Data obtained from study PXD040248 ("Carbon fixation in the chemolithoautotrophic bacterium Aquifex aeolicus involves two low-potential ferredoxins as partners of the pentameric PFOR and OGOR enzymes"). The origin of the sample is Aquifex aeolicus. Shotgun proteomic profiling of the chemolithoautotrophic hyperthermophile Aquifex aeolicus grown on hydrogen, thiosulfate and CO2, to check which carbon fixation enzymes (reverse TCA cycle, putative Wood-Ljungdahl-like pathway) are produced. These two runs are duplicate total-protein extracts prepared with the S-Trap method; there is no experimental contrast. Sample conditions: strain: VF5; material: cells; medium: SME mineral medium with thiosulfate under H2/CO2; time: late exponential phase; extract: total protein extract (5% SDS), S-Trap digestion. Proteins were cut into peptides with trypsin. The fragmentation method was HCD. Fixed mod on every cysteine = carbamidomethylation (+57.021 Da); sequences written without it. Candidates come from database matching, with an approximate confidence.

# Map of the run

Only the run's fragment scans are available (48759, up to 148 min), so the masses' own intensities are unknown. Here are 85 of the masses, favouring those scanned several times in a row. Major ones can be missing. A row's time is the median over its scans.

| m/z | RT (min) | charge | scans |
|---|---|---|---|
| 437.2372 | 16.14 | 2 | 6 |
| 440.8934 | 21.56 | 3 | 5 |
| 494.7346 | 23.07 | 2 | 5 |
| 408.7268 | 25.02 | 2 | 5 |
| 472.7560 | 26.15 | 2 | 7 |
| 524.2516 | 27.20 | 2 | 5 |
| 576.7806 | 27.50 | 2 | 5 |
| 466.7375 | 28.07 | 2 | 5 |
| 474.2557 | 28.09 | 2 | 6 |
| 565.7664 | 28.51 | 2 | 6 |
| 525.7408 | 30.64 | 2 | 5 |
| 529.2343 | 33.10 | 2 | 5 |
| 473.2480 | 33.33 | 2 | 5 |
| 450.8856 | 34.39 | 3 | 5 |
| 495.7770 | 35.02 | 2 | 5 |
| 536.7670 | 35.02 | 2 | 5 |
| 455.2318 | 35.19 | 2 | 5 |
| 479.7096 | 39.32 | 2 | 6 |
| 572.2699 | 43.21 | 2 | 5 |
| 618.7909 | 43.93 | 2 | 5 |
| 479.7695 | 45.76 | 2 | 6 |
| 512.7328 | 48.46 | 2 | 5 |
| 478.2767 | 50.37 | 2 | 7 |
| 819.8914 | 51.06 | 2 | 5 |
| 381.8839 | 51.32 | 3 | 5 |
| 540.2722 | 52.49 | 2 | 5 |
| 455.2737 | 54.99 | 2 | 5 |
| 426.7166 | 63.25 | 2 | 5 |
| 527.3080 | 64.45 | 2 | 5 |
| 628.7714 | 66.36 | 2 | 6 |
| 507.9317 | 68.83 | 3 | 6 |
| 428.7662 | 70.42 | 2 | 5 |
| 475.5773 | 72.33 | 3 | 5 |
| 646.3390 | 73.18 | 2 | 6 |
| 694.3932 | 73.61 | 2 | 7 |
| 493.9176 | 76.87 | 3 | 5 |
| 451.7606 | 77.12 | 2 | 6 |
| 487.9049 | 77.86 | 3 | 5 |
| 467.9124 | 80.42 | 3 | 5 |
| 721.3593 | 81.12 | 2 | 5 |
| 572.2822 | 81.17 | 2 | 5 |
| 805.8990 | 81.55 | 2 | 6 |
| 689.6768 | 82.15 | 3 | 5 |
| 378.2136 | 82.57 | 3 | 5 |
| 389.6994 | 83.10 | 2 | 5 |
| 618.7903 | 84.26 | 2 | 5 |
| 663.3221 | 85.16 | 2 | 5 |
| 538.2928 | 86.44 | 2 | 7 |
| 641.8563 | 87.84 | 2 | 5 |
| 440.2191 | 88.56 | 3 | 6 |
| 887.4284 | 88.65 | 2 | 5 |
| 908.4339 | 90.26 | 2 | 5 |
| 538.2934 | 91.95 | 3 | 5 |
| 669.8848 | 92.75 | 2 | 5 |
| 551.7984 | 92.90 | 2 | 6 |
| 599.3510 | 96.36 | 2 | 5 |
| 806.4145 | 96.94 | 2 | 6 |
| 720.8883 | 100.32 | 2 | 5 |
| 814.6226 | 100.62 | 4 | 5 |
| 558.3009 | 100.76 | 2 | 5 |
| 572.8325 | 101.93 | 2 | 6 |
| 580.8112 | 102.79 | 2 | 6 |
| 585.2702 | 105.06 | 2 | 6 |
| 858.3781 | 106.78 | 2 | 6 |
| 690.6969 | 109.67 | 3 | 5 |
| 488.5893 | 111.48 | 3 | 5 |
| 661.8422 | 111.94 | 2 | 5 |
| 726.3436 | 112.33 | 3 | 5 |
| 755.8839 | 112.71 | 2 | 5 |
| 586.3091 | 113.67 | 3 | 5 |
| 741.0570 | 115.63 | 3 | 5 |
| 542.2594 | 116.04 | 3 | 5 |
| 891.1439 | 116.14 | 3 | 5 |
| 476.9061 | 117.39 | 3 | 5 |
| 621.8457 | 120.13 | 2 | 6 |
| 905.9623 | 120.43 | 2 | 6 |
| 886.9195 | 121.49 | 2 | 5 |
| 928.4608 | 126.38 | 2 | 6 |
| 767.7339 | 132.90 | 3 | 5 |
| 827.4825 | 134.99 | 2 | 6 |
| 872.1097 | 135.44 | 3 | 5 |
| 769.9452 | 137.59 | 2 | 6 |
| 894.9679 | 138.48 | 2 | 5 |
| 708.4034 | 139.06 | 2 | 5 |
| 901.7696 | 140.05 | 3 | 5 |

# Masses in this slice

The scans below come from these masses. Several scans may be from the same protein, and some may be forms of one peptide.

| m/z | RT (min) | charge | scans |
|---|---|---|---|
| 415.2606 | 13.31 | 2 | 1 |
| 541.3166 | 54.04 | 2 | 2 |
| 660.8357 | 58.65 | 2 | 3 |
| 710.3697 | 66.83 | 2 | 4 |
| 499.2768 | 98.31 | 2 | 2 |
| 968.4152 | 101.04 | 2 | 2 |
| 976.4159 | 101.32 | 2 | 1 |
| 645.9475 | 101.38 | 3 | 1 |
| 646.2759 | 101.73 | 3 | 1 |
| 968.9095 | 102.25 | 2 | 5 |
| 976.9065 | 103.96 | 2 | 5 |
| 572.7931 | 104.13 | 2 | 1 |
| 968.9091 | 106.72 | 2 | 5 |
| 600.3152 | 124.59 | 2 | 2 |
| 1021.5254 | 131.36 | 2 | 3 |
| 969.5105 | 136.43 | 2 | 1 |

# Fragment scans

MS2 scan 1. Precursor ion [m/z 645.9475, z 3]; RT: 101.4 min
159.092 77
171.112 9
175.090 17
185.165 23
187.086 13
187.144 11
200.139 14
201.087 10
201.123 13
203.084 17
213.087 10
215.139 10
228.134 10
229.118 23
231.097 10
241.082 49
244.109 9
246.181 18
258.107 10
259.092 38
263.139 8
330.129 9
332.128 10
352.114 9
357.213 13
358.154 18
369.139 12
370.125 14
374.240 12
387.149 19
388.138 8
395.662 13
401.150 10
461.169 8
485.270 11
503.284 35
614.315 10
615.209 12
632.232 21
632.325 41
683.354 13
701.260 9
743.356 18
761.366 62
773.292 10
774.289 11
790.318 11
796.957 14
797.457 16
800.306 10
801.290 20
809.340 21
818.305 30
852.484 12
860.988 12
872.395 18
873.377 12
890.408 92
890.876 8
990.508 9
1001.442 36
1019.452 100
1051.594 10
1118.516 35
Leading candidate: MAEENGWVEEEEEQVK
Est. probability: 0.99
Protein: Ferredoxin oxidoreductase gamma subunit (forG2, O67231)
Ion assignments: imm(W) 159.092, a(2) 175.090, internal-QV-28 200.139, internal-AE 201.087, internal-VE-28 201.123, b(2) 203.084, internal-QV 228.134, internal-VE 229.118, internal-EE-28 231.097, internal-EE-18 241.082, internal-GW 244.109, y(2) 246.181, internal-EQ 258.107, internal-EE 259.092, internal-AEE 330.129, b(3) 332.128, y(3)-17 357.213, internal-EEQ-18 369.139, y(3) 374.240, internal-EEQ 387.149, b(4) 461.169, y(4)-18 485.270, y(4) 503.284, y(5)-18 614.315, b(6)-17 615.209, b(6) 632.232, y(5) 632.325, y(6)-18 743.356, y(6) 761.366, a(7) 790.318, b(7)-18 800.306, b(7)-17 801.290, b(7) 818.305, y(7)-18 872.395, y(7)-17 873.377, y(7) 890.408, y(8)-18 1001.442, y(8) 1019.452, y(9) 1118.516

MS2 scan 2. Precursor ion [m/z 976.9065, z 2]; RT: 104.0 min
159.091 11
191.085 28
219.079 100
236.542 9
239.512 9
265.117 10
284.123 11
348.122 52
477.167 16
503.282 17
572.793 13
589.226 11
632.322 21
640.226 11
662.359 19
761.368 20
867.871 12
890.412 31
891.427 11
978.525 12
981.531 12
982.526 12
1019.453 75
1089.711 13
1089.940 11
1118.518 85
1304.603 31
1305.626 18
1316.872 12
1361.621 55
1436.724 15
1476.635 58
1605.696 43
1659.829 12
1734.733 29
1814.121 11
Against scan 1, this peptide measures about 16.98 Da heavier. Shared peaks include that scan's y(4), y(5), y(6), y(7), y(8) and y(9).
Leading candidate: M[Oxidation]AEEN[Deamidated]GWVEEEEEQVK
Est. probability: 0.99
Protein: Ferredoxin oxidoreductase gamma subunit (forG2, O67231)
Ion assignments: imm(W) 159.091, a(2) 191.085, b(2) 219.079, b(3)-64 284.123, b(3) 348.122, b(4) 477.167, y(4) 503.282, y(5) 632.322, y(6) 761.368, y(14)^2 867.871, y(7) 890.412, y(8) 1019.453, y(9) 1118.518, y(10) 1304.603, y(11) 1361.621, y(12) 1476.635, y(13) 1605.696, y(14) 1734.733

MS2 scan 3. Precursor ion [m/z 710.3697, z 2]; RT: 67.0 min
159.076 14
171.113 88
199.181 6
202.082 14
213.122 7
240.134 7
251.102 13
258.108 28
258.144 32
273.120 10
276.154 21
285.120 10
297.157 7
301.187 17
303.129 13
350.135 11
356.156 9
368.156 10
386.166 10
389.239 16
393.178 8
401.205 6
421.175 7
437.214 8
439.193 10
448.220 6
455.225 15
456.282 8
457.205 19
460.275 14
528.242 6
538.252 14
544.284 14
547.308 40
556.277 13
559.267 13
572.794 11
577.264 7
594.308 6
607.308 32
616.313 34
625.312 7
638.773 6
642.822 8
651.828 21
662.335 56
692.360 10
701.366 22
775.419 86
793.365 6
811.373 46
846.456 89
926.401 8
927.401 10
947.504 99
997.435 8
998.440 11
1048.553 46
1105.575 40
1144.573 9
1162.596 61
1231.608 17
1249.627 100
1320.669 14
Leading candidate: VASGGTTALDSAIEK
Est. probability: 0.99
Protein: Ferredoxin oxidoreductase gamma subunit (forG2, O67231)
Ion assignments: internal-AS 159.076, b(2) 171.113, internal-SGG 202.082, b(3)-18 240.134, b(3) 258.144, internal-ASGG 273.120, y(2) 276.154, b(4)-18 297.157, internal-SGGT 303.129, y(3) 389.239, internal-TALD 401.205, b(6)-18 455.225, y(4) 460.275, y(11)-18^2 544.284, y(5) 547.308, b(7)-18 556.277, y(12)-18^2 572.794, y(13)-18^2 616.313, y(13)^2 625.312, y(14)-18^2 651.828, y(6) 662.335, parent-18^2 701.366, y(7) 775.419, y(8) 846.456, y(9) 947.504, y(10) 1048.553, y(11) 1105.575, y(12) 1162.596, y(13)-18 1231.608, y(13) 1249.627, y(14) 1320.669

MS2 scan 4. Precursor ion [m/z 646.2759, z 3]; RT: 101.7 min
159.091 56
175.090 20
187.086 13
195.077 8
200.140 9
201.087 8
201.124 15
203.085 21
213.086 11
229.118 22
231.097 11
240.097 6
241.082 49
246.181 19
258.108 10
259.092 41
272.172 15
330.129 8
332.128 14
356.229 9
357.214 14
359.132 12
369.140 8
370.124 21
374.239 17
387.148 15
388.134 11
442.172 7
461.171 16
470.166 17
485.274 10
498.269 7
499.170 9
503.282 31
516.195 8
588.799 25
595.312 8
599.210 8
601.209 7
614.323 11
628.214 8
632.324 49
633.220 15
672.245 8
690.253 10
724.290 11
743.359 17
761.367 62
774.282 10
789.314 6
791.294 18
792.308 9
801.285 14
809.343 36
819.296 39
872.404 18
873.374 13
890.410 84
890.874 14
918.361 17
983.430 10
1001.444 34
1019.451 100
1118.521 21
Compared with scan 1, the neutral mass is about 0.99 Da heavier. The peaks in common include scan 1's y(2), y(3), y(4), y(5), y(6), y(7), y(8) and y(9). Shifted by that mass: that scan's b(6) to 633.220, b(7) to 819.296.
Leading candidate: MAEEN[Deamidated]GWVEEEEEQVK
Est. probability: 0.95
Protein: Ferredoxin oxidoreductase gamma subunit (forG2, O67231)
Ion assignments: imm(W) 159.091, a(2) 175.090, internal-AE 201.087, internal-VE-28 201.124, b(2) 203.085, internal-VE 229.118, internal-EE-28 231.097, internal-EQ-18 240.097, internal-EE-18 241.082, y(2) 246.181, internal-EQ 258.108, internal-EE 259.092, internal-AEE 330.129, b(3) 332.128, y(3)-18 356.229, y(3)-17 357.214, internal-N[Deamidated]GW 359.132, internal-EEQ-18 369.140, internal-EEE-18 370.124, y(3) 374.239, internal-EEQ 387.148, internal-EEE 388.134, b(4) 461.171, y(4)-18 485.274, y(4) 503.282, internal-EEEQ 516.195, y(5) 632.324, b(6) 633.220, y(6)-18 743.359, y(6) 761.367, b(7)-18 801.285, b(7) 819.296, y(7)-18 872.404, y(7) 890.410, b(8) 918.361, y(8)-18 1001.444, y(8) 1019.451, y(9) 1118.521

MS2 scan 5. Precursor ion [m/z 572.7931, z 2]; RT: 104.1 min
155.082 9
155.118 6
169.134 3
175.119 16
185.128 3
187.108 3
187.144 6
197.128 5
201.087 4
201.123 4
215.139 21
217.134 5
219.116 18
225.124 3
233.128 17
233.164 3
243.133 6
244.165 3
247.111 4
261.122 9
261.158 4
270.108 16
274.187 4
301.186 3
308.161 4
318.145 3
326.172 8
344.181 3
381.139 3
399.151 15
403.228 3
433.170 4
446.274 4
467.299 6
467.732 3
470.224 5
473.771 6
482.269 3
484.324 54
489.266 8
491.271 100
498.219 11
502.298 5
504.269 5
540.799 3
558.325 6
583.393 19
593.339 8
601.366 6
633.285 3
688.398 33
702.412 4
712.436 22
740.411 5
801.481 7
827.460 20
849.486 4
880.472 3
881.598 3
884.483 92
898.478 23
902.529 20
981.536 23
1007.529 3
Leading candidate: M[Oxidation]VGTFFGITR
Est. probability: 0.70
Protein: Ferredoxin oxidoreductase gamma subunit (forG2, O67231), if the peptide is right
Ion assignments: y(1) 175.119, a(2) 219.116, b(2) 247.111, y(4) 446.274, parent-64^2 540.799, y(5) 593.339, y(6) 740.411, y(8)-18 880.472, y(8) 898.478

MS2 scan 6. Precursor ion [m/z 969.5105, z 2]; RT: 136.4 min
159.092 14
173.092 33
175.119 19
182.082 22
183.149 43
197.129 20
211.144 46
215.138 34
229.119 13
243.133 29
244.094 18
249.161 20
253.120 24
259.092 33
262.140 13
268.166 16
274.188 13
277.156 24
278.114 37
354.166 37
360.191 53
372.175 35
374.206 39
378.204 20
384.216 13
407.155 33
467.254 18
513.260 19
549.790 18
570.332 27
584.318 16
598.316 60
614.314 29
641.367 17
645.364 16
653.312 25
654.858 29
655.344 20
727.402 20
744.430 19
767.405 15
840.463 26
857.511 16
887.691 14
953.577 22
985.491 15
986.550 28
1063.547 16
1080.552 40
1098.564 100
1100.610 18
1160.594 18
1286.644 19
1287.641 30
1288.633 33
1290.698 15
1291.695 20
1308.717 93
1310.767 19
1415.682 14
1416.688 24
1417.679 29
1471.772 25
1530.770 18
Leading candidate: unassigned

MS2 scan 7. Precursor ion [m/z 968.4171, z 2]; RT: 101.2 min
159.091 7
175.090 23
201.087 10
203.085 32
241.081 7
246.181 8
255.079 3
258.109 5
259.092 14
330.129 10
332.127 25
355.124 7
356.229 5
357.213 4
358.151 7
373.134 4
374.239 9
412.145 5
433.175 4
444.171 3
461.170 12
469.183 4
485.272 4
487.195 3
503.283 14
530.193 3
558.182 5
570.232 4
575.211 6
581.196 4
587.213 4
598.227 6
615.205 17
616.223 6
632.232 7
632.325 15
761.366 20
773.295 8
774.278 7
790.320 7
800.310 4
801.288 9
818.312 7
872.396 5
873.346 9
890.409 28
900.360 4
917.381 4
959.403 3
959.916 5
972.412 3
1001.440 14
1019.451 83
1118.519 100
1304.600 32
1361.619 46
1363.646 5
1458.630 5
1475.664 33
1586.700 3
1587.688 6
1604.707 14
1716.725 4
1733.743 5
The same neutral mass as scan 1, in a different charge state and at about the same time. Recurring here: that scan's y(2), y(3), y(4), y(5), y(6), y(7), y(8) and y(9).
Leading candidate: MAEENGWVEEEEEQVK
Est. probability: 0.99
Protein: Ferredoxin oxidoreductase gamma subunit (forG2, O67231)
Ion assignments: imm(W) 159.091, a(2) 175.090, internal-AE 201.087, b(2) 203.085, internal-EE-18 241.081, y(2) 246.181, internal-EQ 258.109, internal-EE 259.092, internal-AEE 330.129, b(3) 332.127, internal-EEN-18 355.124, y(3)-18 356.229, y(3)-17 357.213, internal-NGW 358.151, internal-EEN 373.134, y(3) 374.239, a(4) 433.175, internal-AEEN 444.171, b(4) 461.170, y(4)-18 485.272, internal-ENGW 487.195, y(4) 503.283, b(5)-17 558.182, b(5) 575.211, b(6)-17 615.205, b(6) 632.232, y(5) 632.325, y(6) 761.366, a(7) 790.320, b(7)-18 800.310, b(7)-17 801.288, b(7) 818.312, y(7)-18 872.396, y(7) 890.409, b(8)-17 900.360, b(8) 917.381, parent-18^2 959.403, y(8)-18 1001.440, y(8) 1019.451, y(9) 1118.519, y(10) 1304.600, y(11) 1361.619, y(12)-17 1458.630, y(12) 1475.664, y(13)-18 1586.700, y(13)-17 1587.688, y(13) 1604.707, y(14)-17 1716.725, y(14) 1733.743

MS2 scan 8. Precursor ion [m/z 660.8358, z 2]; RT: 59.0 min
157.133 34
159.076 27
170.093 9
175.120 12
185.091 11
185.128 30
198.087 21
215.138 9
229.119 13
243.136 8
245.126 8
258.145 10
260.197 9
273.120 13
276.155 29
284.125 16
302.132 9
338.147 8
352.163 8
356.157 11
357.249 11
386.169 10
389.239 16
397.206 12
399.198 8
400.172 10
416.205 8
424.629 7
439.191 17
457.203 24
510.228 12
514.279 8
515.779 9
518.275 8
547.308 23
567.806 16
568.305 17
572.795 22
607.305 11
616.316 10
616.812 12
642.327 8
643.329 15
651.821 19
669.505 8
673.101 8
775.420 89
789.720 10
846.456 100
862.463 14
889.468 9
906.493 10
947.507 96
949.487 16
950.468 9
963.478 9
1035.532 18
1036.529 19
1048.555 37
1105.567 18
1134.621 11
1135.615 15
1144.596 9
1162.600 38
Compared with scan 3, this peptide measures about 99.07 Da lighter. Recurring here: that scan's y(3), y(5), y(7), y(8), y(9), y(10), y(11) and y(12). Shifted by that mass: that scan's b(3) to 159.076 (b(2) here).
Leading candidate: ASGGTTALDSAIEK
Est. probability: 0.99
Protein: Ferredoxin oxidoreductase gamma subunit (forG2, O67231)
Ion assignments: internal-AL-28 157.133, b(2) 159.076, internal-AL 185.128, b(3)-18 198.087, internal-IE-28 215.138, internal-LD 229.119, internal-IE 243.136, a(4) 245.126, y(2)-18 258.145, b(4) 273.120, y(2) 276.155, b(5)-18 356.157, y(3) 389.239, b(6)-18 457.203, y(10)-18^2 515.779, y(5) 547.308, y(12)-18^2 572.795, y(13)-18^2 616.316, y(13)-17^2 616.812, y(7) 775.420, y(8) 846.456, y(9) 947.507, y(10) 1048.555, y(11) 1105.567, y(12)-18 1144.596, y(12) 1162.600

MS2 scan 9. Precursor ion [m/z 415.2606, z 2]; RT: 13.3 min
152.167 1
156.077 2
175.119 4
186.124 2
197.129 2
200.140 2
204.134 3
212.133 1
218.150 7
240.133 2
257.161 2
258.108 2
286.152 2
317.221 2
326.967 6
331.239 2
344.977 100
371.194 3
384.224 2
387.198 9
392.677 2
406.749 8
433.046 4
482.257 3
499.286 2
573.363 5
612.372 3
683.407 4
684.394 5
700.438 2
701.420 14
Leading candidate: KQELLAK
Est. probability: 0.99
Protein: Ferredoxin oxidoreductase gamma subunit (forG2, O67231)
Ion assignments: y(2)-18 200.140, y(2) 218.150, b(2)-17 240.133, b(2) 257.161, y(3) 331.239, internal-QEL 371.194, parent-17^2 406.749, b(4)-17 482.257, b(4) 499.286, y(5) 573.363, b(5) 612.372, b(6) 683.407, y(6)-17 684.394, y(6) 701.420

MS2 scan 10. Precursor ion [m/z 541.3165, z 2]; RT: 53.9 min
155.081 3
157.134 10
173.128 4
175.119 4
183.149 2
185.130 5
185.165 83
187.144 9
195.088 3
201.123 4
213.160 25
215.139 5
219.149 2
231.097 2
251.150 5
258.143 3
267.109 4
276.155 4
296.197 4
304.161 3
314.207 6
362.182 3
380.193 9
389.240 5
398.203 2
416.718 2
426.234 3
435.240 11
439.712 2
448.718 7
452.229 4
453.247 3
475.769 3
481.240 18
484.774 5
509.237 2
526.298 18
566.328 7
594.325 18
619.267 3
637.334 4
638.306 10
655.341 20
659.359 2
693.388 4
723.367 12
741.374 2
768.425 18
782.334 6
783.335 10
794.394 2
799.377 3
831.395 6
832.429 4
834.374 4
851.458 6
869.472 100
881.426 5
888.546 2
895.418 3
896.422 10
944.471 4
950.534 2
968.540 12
Leading candidate: LVTLEHIEK
Est. probability: 0.99
Protein: Ferredoxin oxidoreductase gamma subunit (forG2, O67231)
Ion assignments: internal-VT-28 173.128, a(2) 185.165, internal-TL-28 187.144, internal-VT 201.123, b(2) 213.160, internal-TL 215.139, internal-HI 251.150, y(2)-18 258.143, internal-EH 267.109, y(2) 276.155, b(3)-18 296.197, b(3) 314.207, internal-LEH-18 362.182, internal-LEH 380.193, y(3) 389.240, y(7)-18^2 426.234, y(7)^2 435.240, y(8)-18^2 475.769, internal-TLEH 481.240, y(8)^2 484.774, internal-EHIE 509.237, y(4) 526.298, y(5)-18 637.334, y(5) 655.341, b(6) 693.388, y(6) 768.425, y(7)-18 851.458, y(7) 869.472, y(8)-18 950.534, y(8) 968.540

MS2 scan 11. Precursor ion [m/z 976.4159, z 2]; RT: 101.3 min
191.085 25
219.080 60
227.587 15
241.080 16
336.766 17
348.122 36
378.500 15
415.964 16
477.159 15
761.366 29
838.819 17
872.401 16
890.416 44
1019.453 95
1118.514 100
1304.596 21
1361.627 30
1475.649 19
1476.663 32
Against scan 2, the neutral mass is about 0.98 Da lighter. Shared peaks include that scan's b(3), b(4), y(6), y(7), y(8), y(9), y(10) and y(11). Shifted by that mass: scan 2's y(12) to 1475.649.
Leading candidate: M[Oxidation]AEENGWVEEEEEQVK
Est. probability: 0.99
Protein: Ferredoxin oxidoreductase gamma subunit (forG2, O67231)
Ion assignments: a(2) 191.085, b(2) 219.080, b(3) 348.122, b(4) 477.159, y(6) 761.366, y(7)-18 872.401, y(7) 890.416, y(8) 1019.453, y(9) 1118.514, y(10) 1304.596, y(11) 1361.627, y(12) 1475.649, y(12)+i 1476.663

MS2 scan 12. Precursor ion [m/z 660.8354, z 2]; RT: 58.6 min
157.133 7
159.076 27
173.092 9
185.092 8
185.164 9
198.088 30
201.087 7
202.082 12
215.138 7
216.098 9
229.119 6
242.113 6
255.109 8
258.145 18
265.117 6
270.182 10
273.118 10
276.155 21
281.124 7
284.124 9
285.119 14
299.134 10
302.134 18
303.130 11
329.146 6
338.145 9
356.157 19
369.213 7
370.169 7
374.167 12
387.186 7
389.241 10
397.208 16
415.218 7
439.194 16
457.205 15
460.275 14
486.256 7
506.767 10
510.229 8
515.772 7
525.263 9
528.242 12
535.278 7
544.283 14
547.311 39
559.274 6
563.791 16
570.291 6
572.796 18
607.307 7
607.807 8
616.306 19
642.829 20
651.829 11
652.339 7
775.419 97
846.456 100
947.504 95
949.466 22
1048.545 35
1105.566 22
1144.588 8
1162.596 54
The same precursor as scan 8 and at about the same time. Shared peaks include scan 8's y(3), y(5), y(7), y(8), y(9), y(10), y(11) and y(12).
Leading candidate: ASGGTTALDSAIEK
Est. probability: 0.99
Protein: Ferredoxin oxidoreductase gamma subunit (forG2, O67231)
Ion assignments: b(2) 159.076, internal-TA 173.092, b(3)-18 198.088, internal-SGG 202.082, b(3) 216.098, internal-LD 229.119, b(4)-18 255.109, y(2)-18 258.145, b(4) 273.118, y(2) 276.155, internal-SGGT 303.130, b(5)-18 356.157, b(5) 374.167, internal-ALDS 387.186, y(3) 389.241, y(8)-17^2 415.218, b(6)-18 457.205, y(4) 460.275, y(10)-18^2 515.772, b(7)-18 528.242, y(11)-18^2 544.283, y(5) 547.311, y(12)-18^2 572.796, y(13)-18^2 616.306, parent-18^2 651.829, y(7) 775.419, y(8) 846.456, y(9) 947.504, y(10) 1048.545, y(11) 1105.566, y(12)-18 1144.588, y(12) 1162.596

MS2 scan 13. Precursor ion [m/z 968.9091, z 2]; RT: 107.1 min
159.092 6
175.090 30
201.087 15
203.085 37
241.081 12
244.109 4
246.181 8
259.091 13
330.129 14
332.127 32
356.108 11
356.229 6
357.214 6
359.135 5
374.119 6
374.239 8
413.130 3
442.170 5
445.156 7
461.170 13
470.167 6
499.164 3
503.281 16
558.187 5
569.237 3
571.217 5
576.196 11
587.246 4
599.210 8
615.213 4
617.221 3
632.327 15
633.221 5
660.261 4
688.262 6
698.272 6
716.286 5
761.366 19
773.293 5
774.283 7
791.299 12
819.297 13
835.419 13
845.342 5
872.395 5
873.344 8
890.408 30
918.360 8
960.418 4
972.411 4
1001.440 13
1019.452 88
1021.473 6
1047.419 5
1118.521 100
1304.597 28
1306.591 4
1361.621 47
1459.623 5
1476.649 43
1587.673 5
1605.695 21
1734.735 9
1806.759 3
Same neutral mass as scan 4, in a different charge state, but 5 min later. Recurring here: scan 4's y(2), y(3), y(4), y(5), y(6), y(7), y(8) and y(9).
Leading candidate: MAEEN[Deamidated]GWVEEEEEQVK
Est. probability: 0.99
Protein: Ferredoxin oxidoreductase gamma subunit (forG2, O67231)
Ion assignments: imm(W) 159.092, a(2) 175.090, internal-AE 201.087, b(2) 203.085, internal-EE-18 241.081, internal-GW 244.109, y(2) 246.181, internal-EE 259.091, internal-AEE 330.129, b(3) 332.127, internal-EEN[Deamidated]-18 356.108, y(3)-18 356.229, y(3)-17 357.214, internal-N[Deamidated]GW 359.135, internal-EEN[Deamidated] 374.119, y(3) 374.239, internal-AEEN[Deamidated] 445.156, b(4) 461.170, y(4) 503.281, b(5)-18 558.187, b(5) 576.196, b(6)-18 615.213, y(5) 632.327, b(6) 633.221, y(6) 761.366, a(7) 791.299, b(7) 819.297, y(7)-18 872.395, y(7) 890.408, b(8) 918.360, y(8)-18 1001.440, y(8) 1019.452, b(9) 1047.419, y(9) 1118.521, y(10) 1304.597, y(11) 1361.621, y(12)-17 1459.623, y(12) 1476.649, y(13)-18 1587.673, y(13) 1605.695, y(14) 1734.735

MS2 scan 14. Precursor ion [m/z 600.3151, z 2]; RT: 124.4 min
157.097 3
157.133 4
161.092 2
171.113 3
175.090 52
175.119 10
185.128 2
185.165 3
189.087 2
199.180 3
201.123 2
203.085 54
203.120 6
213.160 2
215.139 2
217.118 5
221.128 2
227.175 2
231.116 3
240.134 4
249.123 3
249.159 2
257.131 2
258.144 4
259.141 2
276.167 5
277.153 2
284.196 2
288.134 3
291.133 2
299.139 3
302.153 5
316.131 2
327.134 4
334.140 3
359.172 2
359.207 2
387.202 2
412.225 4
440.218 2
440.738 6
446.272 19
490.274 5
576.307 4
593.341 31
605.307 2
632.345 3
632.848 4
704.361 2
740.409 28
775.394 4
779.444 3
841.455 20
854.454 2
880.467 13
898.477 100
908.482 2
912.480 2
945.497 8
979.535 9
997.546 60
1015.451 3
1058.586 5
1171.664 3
Leading candidate: AMVGTFFGITR
Est. probability: 0.99
Protein: Ferredoxin oxidoreductase gamma subunit (forG2, O67231)
Ion assignments: internal-VG 157.097, internal-GI 171.113, a(2) 175.090, y(1) 175.119, b(2) 203.085, internal-MV-28 203.120, internal-IT 215.139, internal-TF-28 221.128, internal-MV 231.116, internal-VGT-18 240.134, internal-TF 249.123, internal-VGT 258.144, y(2)-17 259.141, y(2) 276.167, b(3) 302.153, b(4) 359.172, y(7)-18^2 412.225, y(8)-18^2 440.738, y(4) 446.272, y(9)-18^2 490.274, y(5) 593.341, y(6) 740.409, y(7) 841.455, y(8)-18 880.467, y(8) 898.477, y(9)-18 979.535, y(9) 997.546

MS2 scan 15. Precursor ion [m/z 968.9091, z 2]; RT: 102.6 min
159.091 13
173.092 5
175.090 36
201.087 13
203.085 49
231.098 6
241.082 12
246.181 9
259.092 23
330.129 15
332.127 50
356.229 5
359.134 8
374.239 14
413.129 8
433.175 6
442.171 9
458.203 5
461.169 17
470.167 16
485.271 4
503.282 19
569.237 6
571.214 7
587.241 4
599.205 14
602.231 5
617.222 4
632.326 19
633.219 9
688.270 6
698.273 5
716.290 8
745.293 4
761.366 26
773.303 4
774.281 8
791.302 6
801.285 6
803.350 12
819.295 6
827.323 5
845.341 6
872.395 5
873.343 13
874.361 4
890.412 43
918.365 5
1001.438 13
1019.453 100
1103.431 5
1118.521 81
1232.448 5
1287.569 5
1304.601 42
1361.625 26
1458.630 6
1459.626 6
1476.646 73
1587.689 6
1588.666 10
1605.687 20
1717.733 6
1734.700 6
Same precursor as scan 13, but 4 min earlier. The peaks in common include that scan's y(6), y(7), y(8), y(9), y(10), y(11), y(12) and y(13).
Leading candidate: MAEEN[Deamidated]GWVEEEEEQVK
Est. probability: 0.99
Protein: Ferredoxin oxidoreductase gamma subunit (forG2, O67231)
Ion assignments: imm(W) 159.091, internal-AE-28 173.092, a(2) 175.090, internal-AE 201.087, b(2) 203.085, internal-EE-28 231.098, internal-EE-18 241.082, y(2) 246.181, internal-EE 259.092, internal-AEE 330.129, b(3) 332.127, y(3)-18 356.229, internal-N[Deamidated]GW 359.134, y(3) 374.239, a(4) 433.175, internal-N[Deamidated]GWV 458.203, b(4) 461.169, y(4)-18 485.271, y(4) 503.282, y(5) 632.326, b(6) 633.219, y(6) 761.366, a(7) 791.302, b(7)-18 801.285, y(13)^2 803.350, b(7) 819.295, y(7)-18 872.395, y(7) 890.412, b(8) 918.365, y(8)-18 1001.438, y(8) 1019.453, y(9) 1118.521, y(10)-17 1287.569, y(10) 1304.601, y(11) 1361.625, y(12)-18 1458.630, y(12)-17 1459.626, y(12) 1476.646, y(13)-18 1587.689, y(13)-17 1588.666, y(13) 1605.687

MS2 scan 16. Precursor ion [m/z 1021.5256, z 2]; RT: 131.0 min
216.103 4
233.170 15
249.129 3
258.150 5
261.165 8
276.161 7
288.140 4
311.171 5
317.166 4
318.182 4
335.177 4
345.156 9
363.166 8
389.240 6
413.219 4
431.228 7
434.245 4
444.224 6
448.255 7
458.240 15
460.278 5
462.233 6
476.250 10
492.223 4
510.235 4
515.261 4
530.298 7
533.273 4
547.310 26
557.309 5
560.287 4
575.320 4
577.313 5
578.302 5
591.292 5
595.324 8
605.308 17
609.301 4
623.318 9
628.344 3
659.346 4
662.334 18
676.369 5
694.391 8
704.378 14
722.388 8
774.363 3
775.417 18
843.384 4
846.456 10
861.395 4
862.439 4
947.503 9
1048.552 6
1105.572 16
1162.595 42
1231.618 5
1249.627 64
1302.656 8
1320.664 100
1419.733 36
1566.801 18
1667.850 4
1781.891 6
Against scan 3, this peptide measures about 622.31 Da heavier. The peaks in common include scan 3's y(7), y(8), y(9), y(10), y(11), y(12), y(13) and y(14).
Leading candidate: FLGGTFVASGGTTALDSAIEK
Est. probability: 0.99
Protein: Ferredoxin oxidoreductase gamma subunit (forG2, O67231)
Ion assignments: b(3) 318.182, internal-GGTF 363.166, y(3) 389.240, a(5) 448.255, b(5)-18 458.240, y(4) 460.278, b(5) 476.250, y(5) 547.310, a(6) 595.324, b(6)-18 605.308, b(6) 623.318, y(6) 662.334, a(7) 694.391, b(7)-18 704.378, b(7) 722.388, y(7) 775.417, y(8) 846.456, b(9)-18 862.439, y(9) 947.503, y(10) 1048.552, y(11) 1105.572, y(12) 1162.595, y(13)-18 1231.618, y(13) 1249.627, y(14)-18 1302.656, y(14) 1320.664, y(15) 1419.733, y(16) 1566.801, y(17) 1667.850, y(19) 1781.891

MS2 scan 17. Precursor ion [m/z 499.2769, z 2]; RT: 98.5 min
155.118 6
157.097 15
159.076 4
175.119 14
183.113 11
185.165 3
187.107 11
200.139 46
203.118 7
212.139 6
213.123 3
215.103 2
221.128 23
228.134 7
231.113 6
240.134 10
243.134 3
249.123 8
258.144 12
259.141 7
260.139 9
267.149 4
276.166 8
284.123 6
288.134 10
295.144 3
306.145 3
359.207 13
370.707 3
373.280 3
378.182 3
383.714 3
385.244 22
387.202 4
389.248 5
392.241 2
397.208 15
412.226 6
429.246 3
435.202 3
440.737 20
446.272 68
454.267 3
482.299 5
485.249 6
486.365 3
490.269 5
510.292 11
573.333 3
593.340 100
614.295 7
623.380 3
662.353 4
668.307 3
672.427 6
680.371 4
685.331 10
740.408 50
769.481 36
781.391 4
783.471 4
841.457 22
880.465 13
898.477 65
Against scan 14, this peptide measures about 202.08 Da lighter. Recurring here: that scan's y(1), y(2), y(4), y(5), y(6), y(7) and y(8). Moved by the same mass: scan 14's b(4) to 157.097 (b(2) here).
Leading candidate: VGTFFGITR
Est. probability: 0.99
Protein: Ferredoxin oxidoreductase gamma subunit (forG2, O67231)
Ion assignments: b(2) 157.097, internal-GT 159.076, y(1) 175.119, internal-TF-28 221.128, internal-TF-18 231.113, b(3)-18 240.134, internal-TF 249.123, b(3) 258.144, y(2)-17 259.141, internal-FF-28 267.149, y(2) 276.166, internal-GTF-18 288.134, internal-FF 295.144, internal-GTF 306.145, y(6)^2 370.707, b(4)-18 387.202, y(3) 389.248, y(7)-18^2 412.226, y(4)-17 429.246, y(8)-18^2 440.737, y(4) 446.272, parent-18^2 490.269, y(5) 593.340, y(6) 740.408, y(7) 841.457, y(8)-18 880.465, y(8) 898.477

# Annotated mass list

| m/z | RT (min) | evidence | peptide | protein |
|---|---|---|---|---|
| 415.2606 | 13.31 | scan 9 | KQELLAK | forG2 |
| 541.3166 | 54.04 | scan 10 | LVTLEHIEK | forG2 |
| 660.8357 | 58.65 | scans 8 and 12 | ASGGTTALDSAIEK | forG2 |
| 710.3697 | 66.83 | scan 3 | VASGGTTALDSAIEK | forG2 |
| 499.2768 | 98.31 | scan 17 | VGTFFGITR | forG2 |
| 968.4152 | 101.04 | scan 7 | MAEENGWVEEEEEQVK | forG2 |
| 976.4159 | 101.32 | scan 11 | M[Oxidation]AEENGWVEEEEEQVK | forG2 |
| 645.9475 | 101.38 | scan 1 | MAEENGWVEEEEEQVK | forG2 |
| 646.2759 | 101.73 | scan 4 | MAEEN[Deamidated]GWVEEEEEQVK | forG2 |
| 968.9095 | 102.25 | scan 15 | MAEEN[Deamidated]GWVEEEEEQVK | forG2 |
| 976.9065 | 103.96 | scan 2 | M[Oxidation]AEEN[Deamidated]GWVEEEEEQVK | forG2 |
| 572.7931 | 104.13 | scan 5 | M[Oxidation]VGTFFGITR (uncertain) | forG2, if the peptide is right |
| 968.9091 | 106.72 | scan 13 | MAEEN[Deamidated]GWVEEEEEQVK | forG2 |
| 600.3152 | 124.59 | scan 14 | AMVGTFFGITR | forG2 |
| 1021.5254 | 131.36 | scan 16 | FLGGTFVASGGTTALDSAIEK | forG2 |
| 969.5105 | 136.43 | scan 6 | no label | - |

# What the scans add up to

- Scans 1, 2, 3, 4, 7, 8, 9, 10, 11, 12, 13, 14, 15, 16 and 17: 8 peptides of Ferredoxin oxidoreductase gamma subunit (forG2, O67231). These scans cover residues 146-165, 171-191, 196-202 and 213-228 of its 230 residues. Scan 5 may belong here too.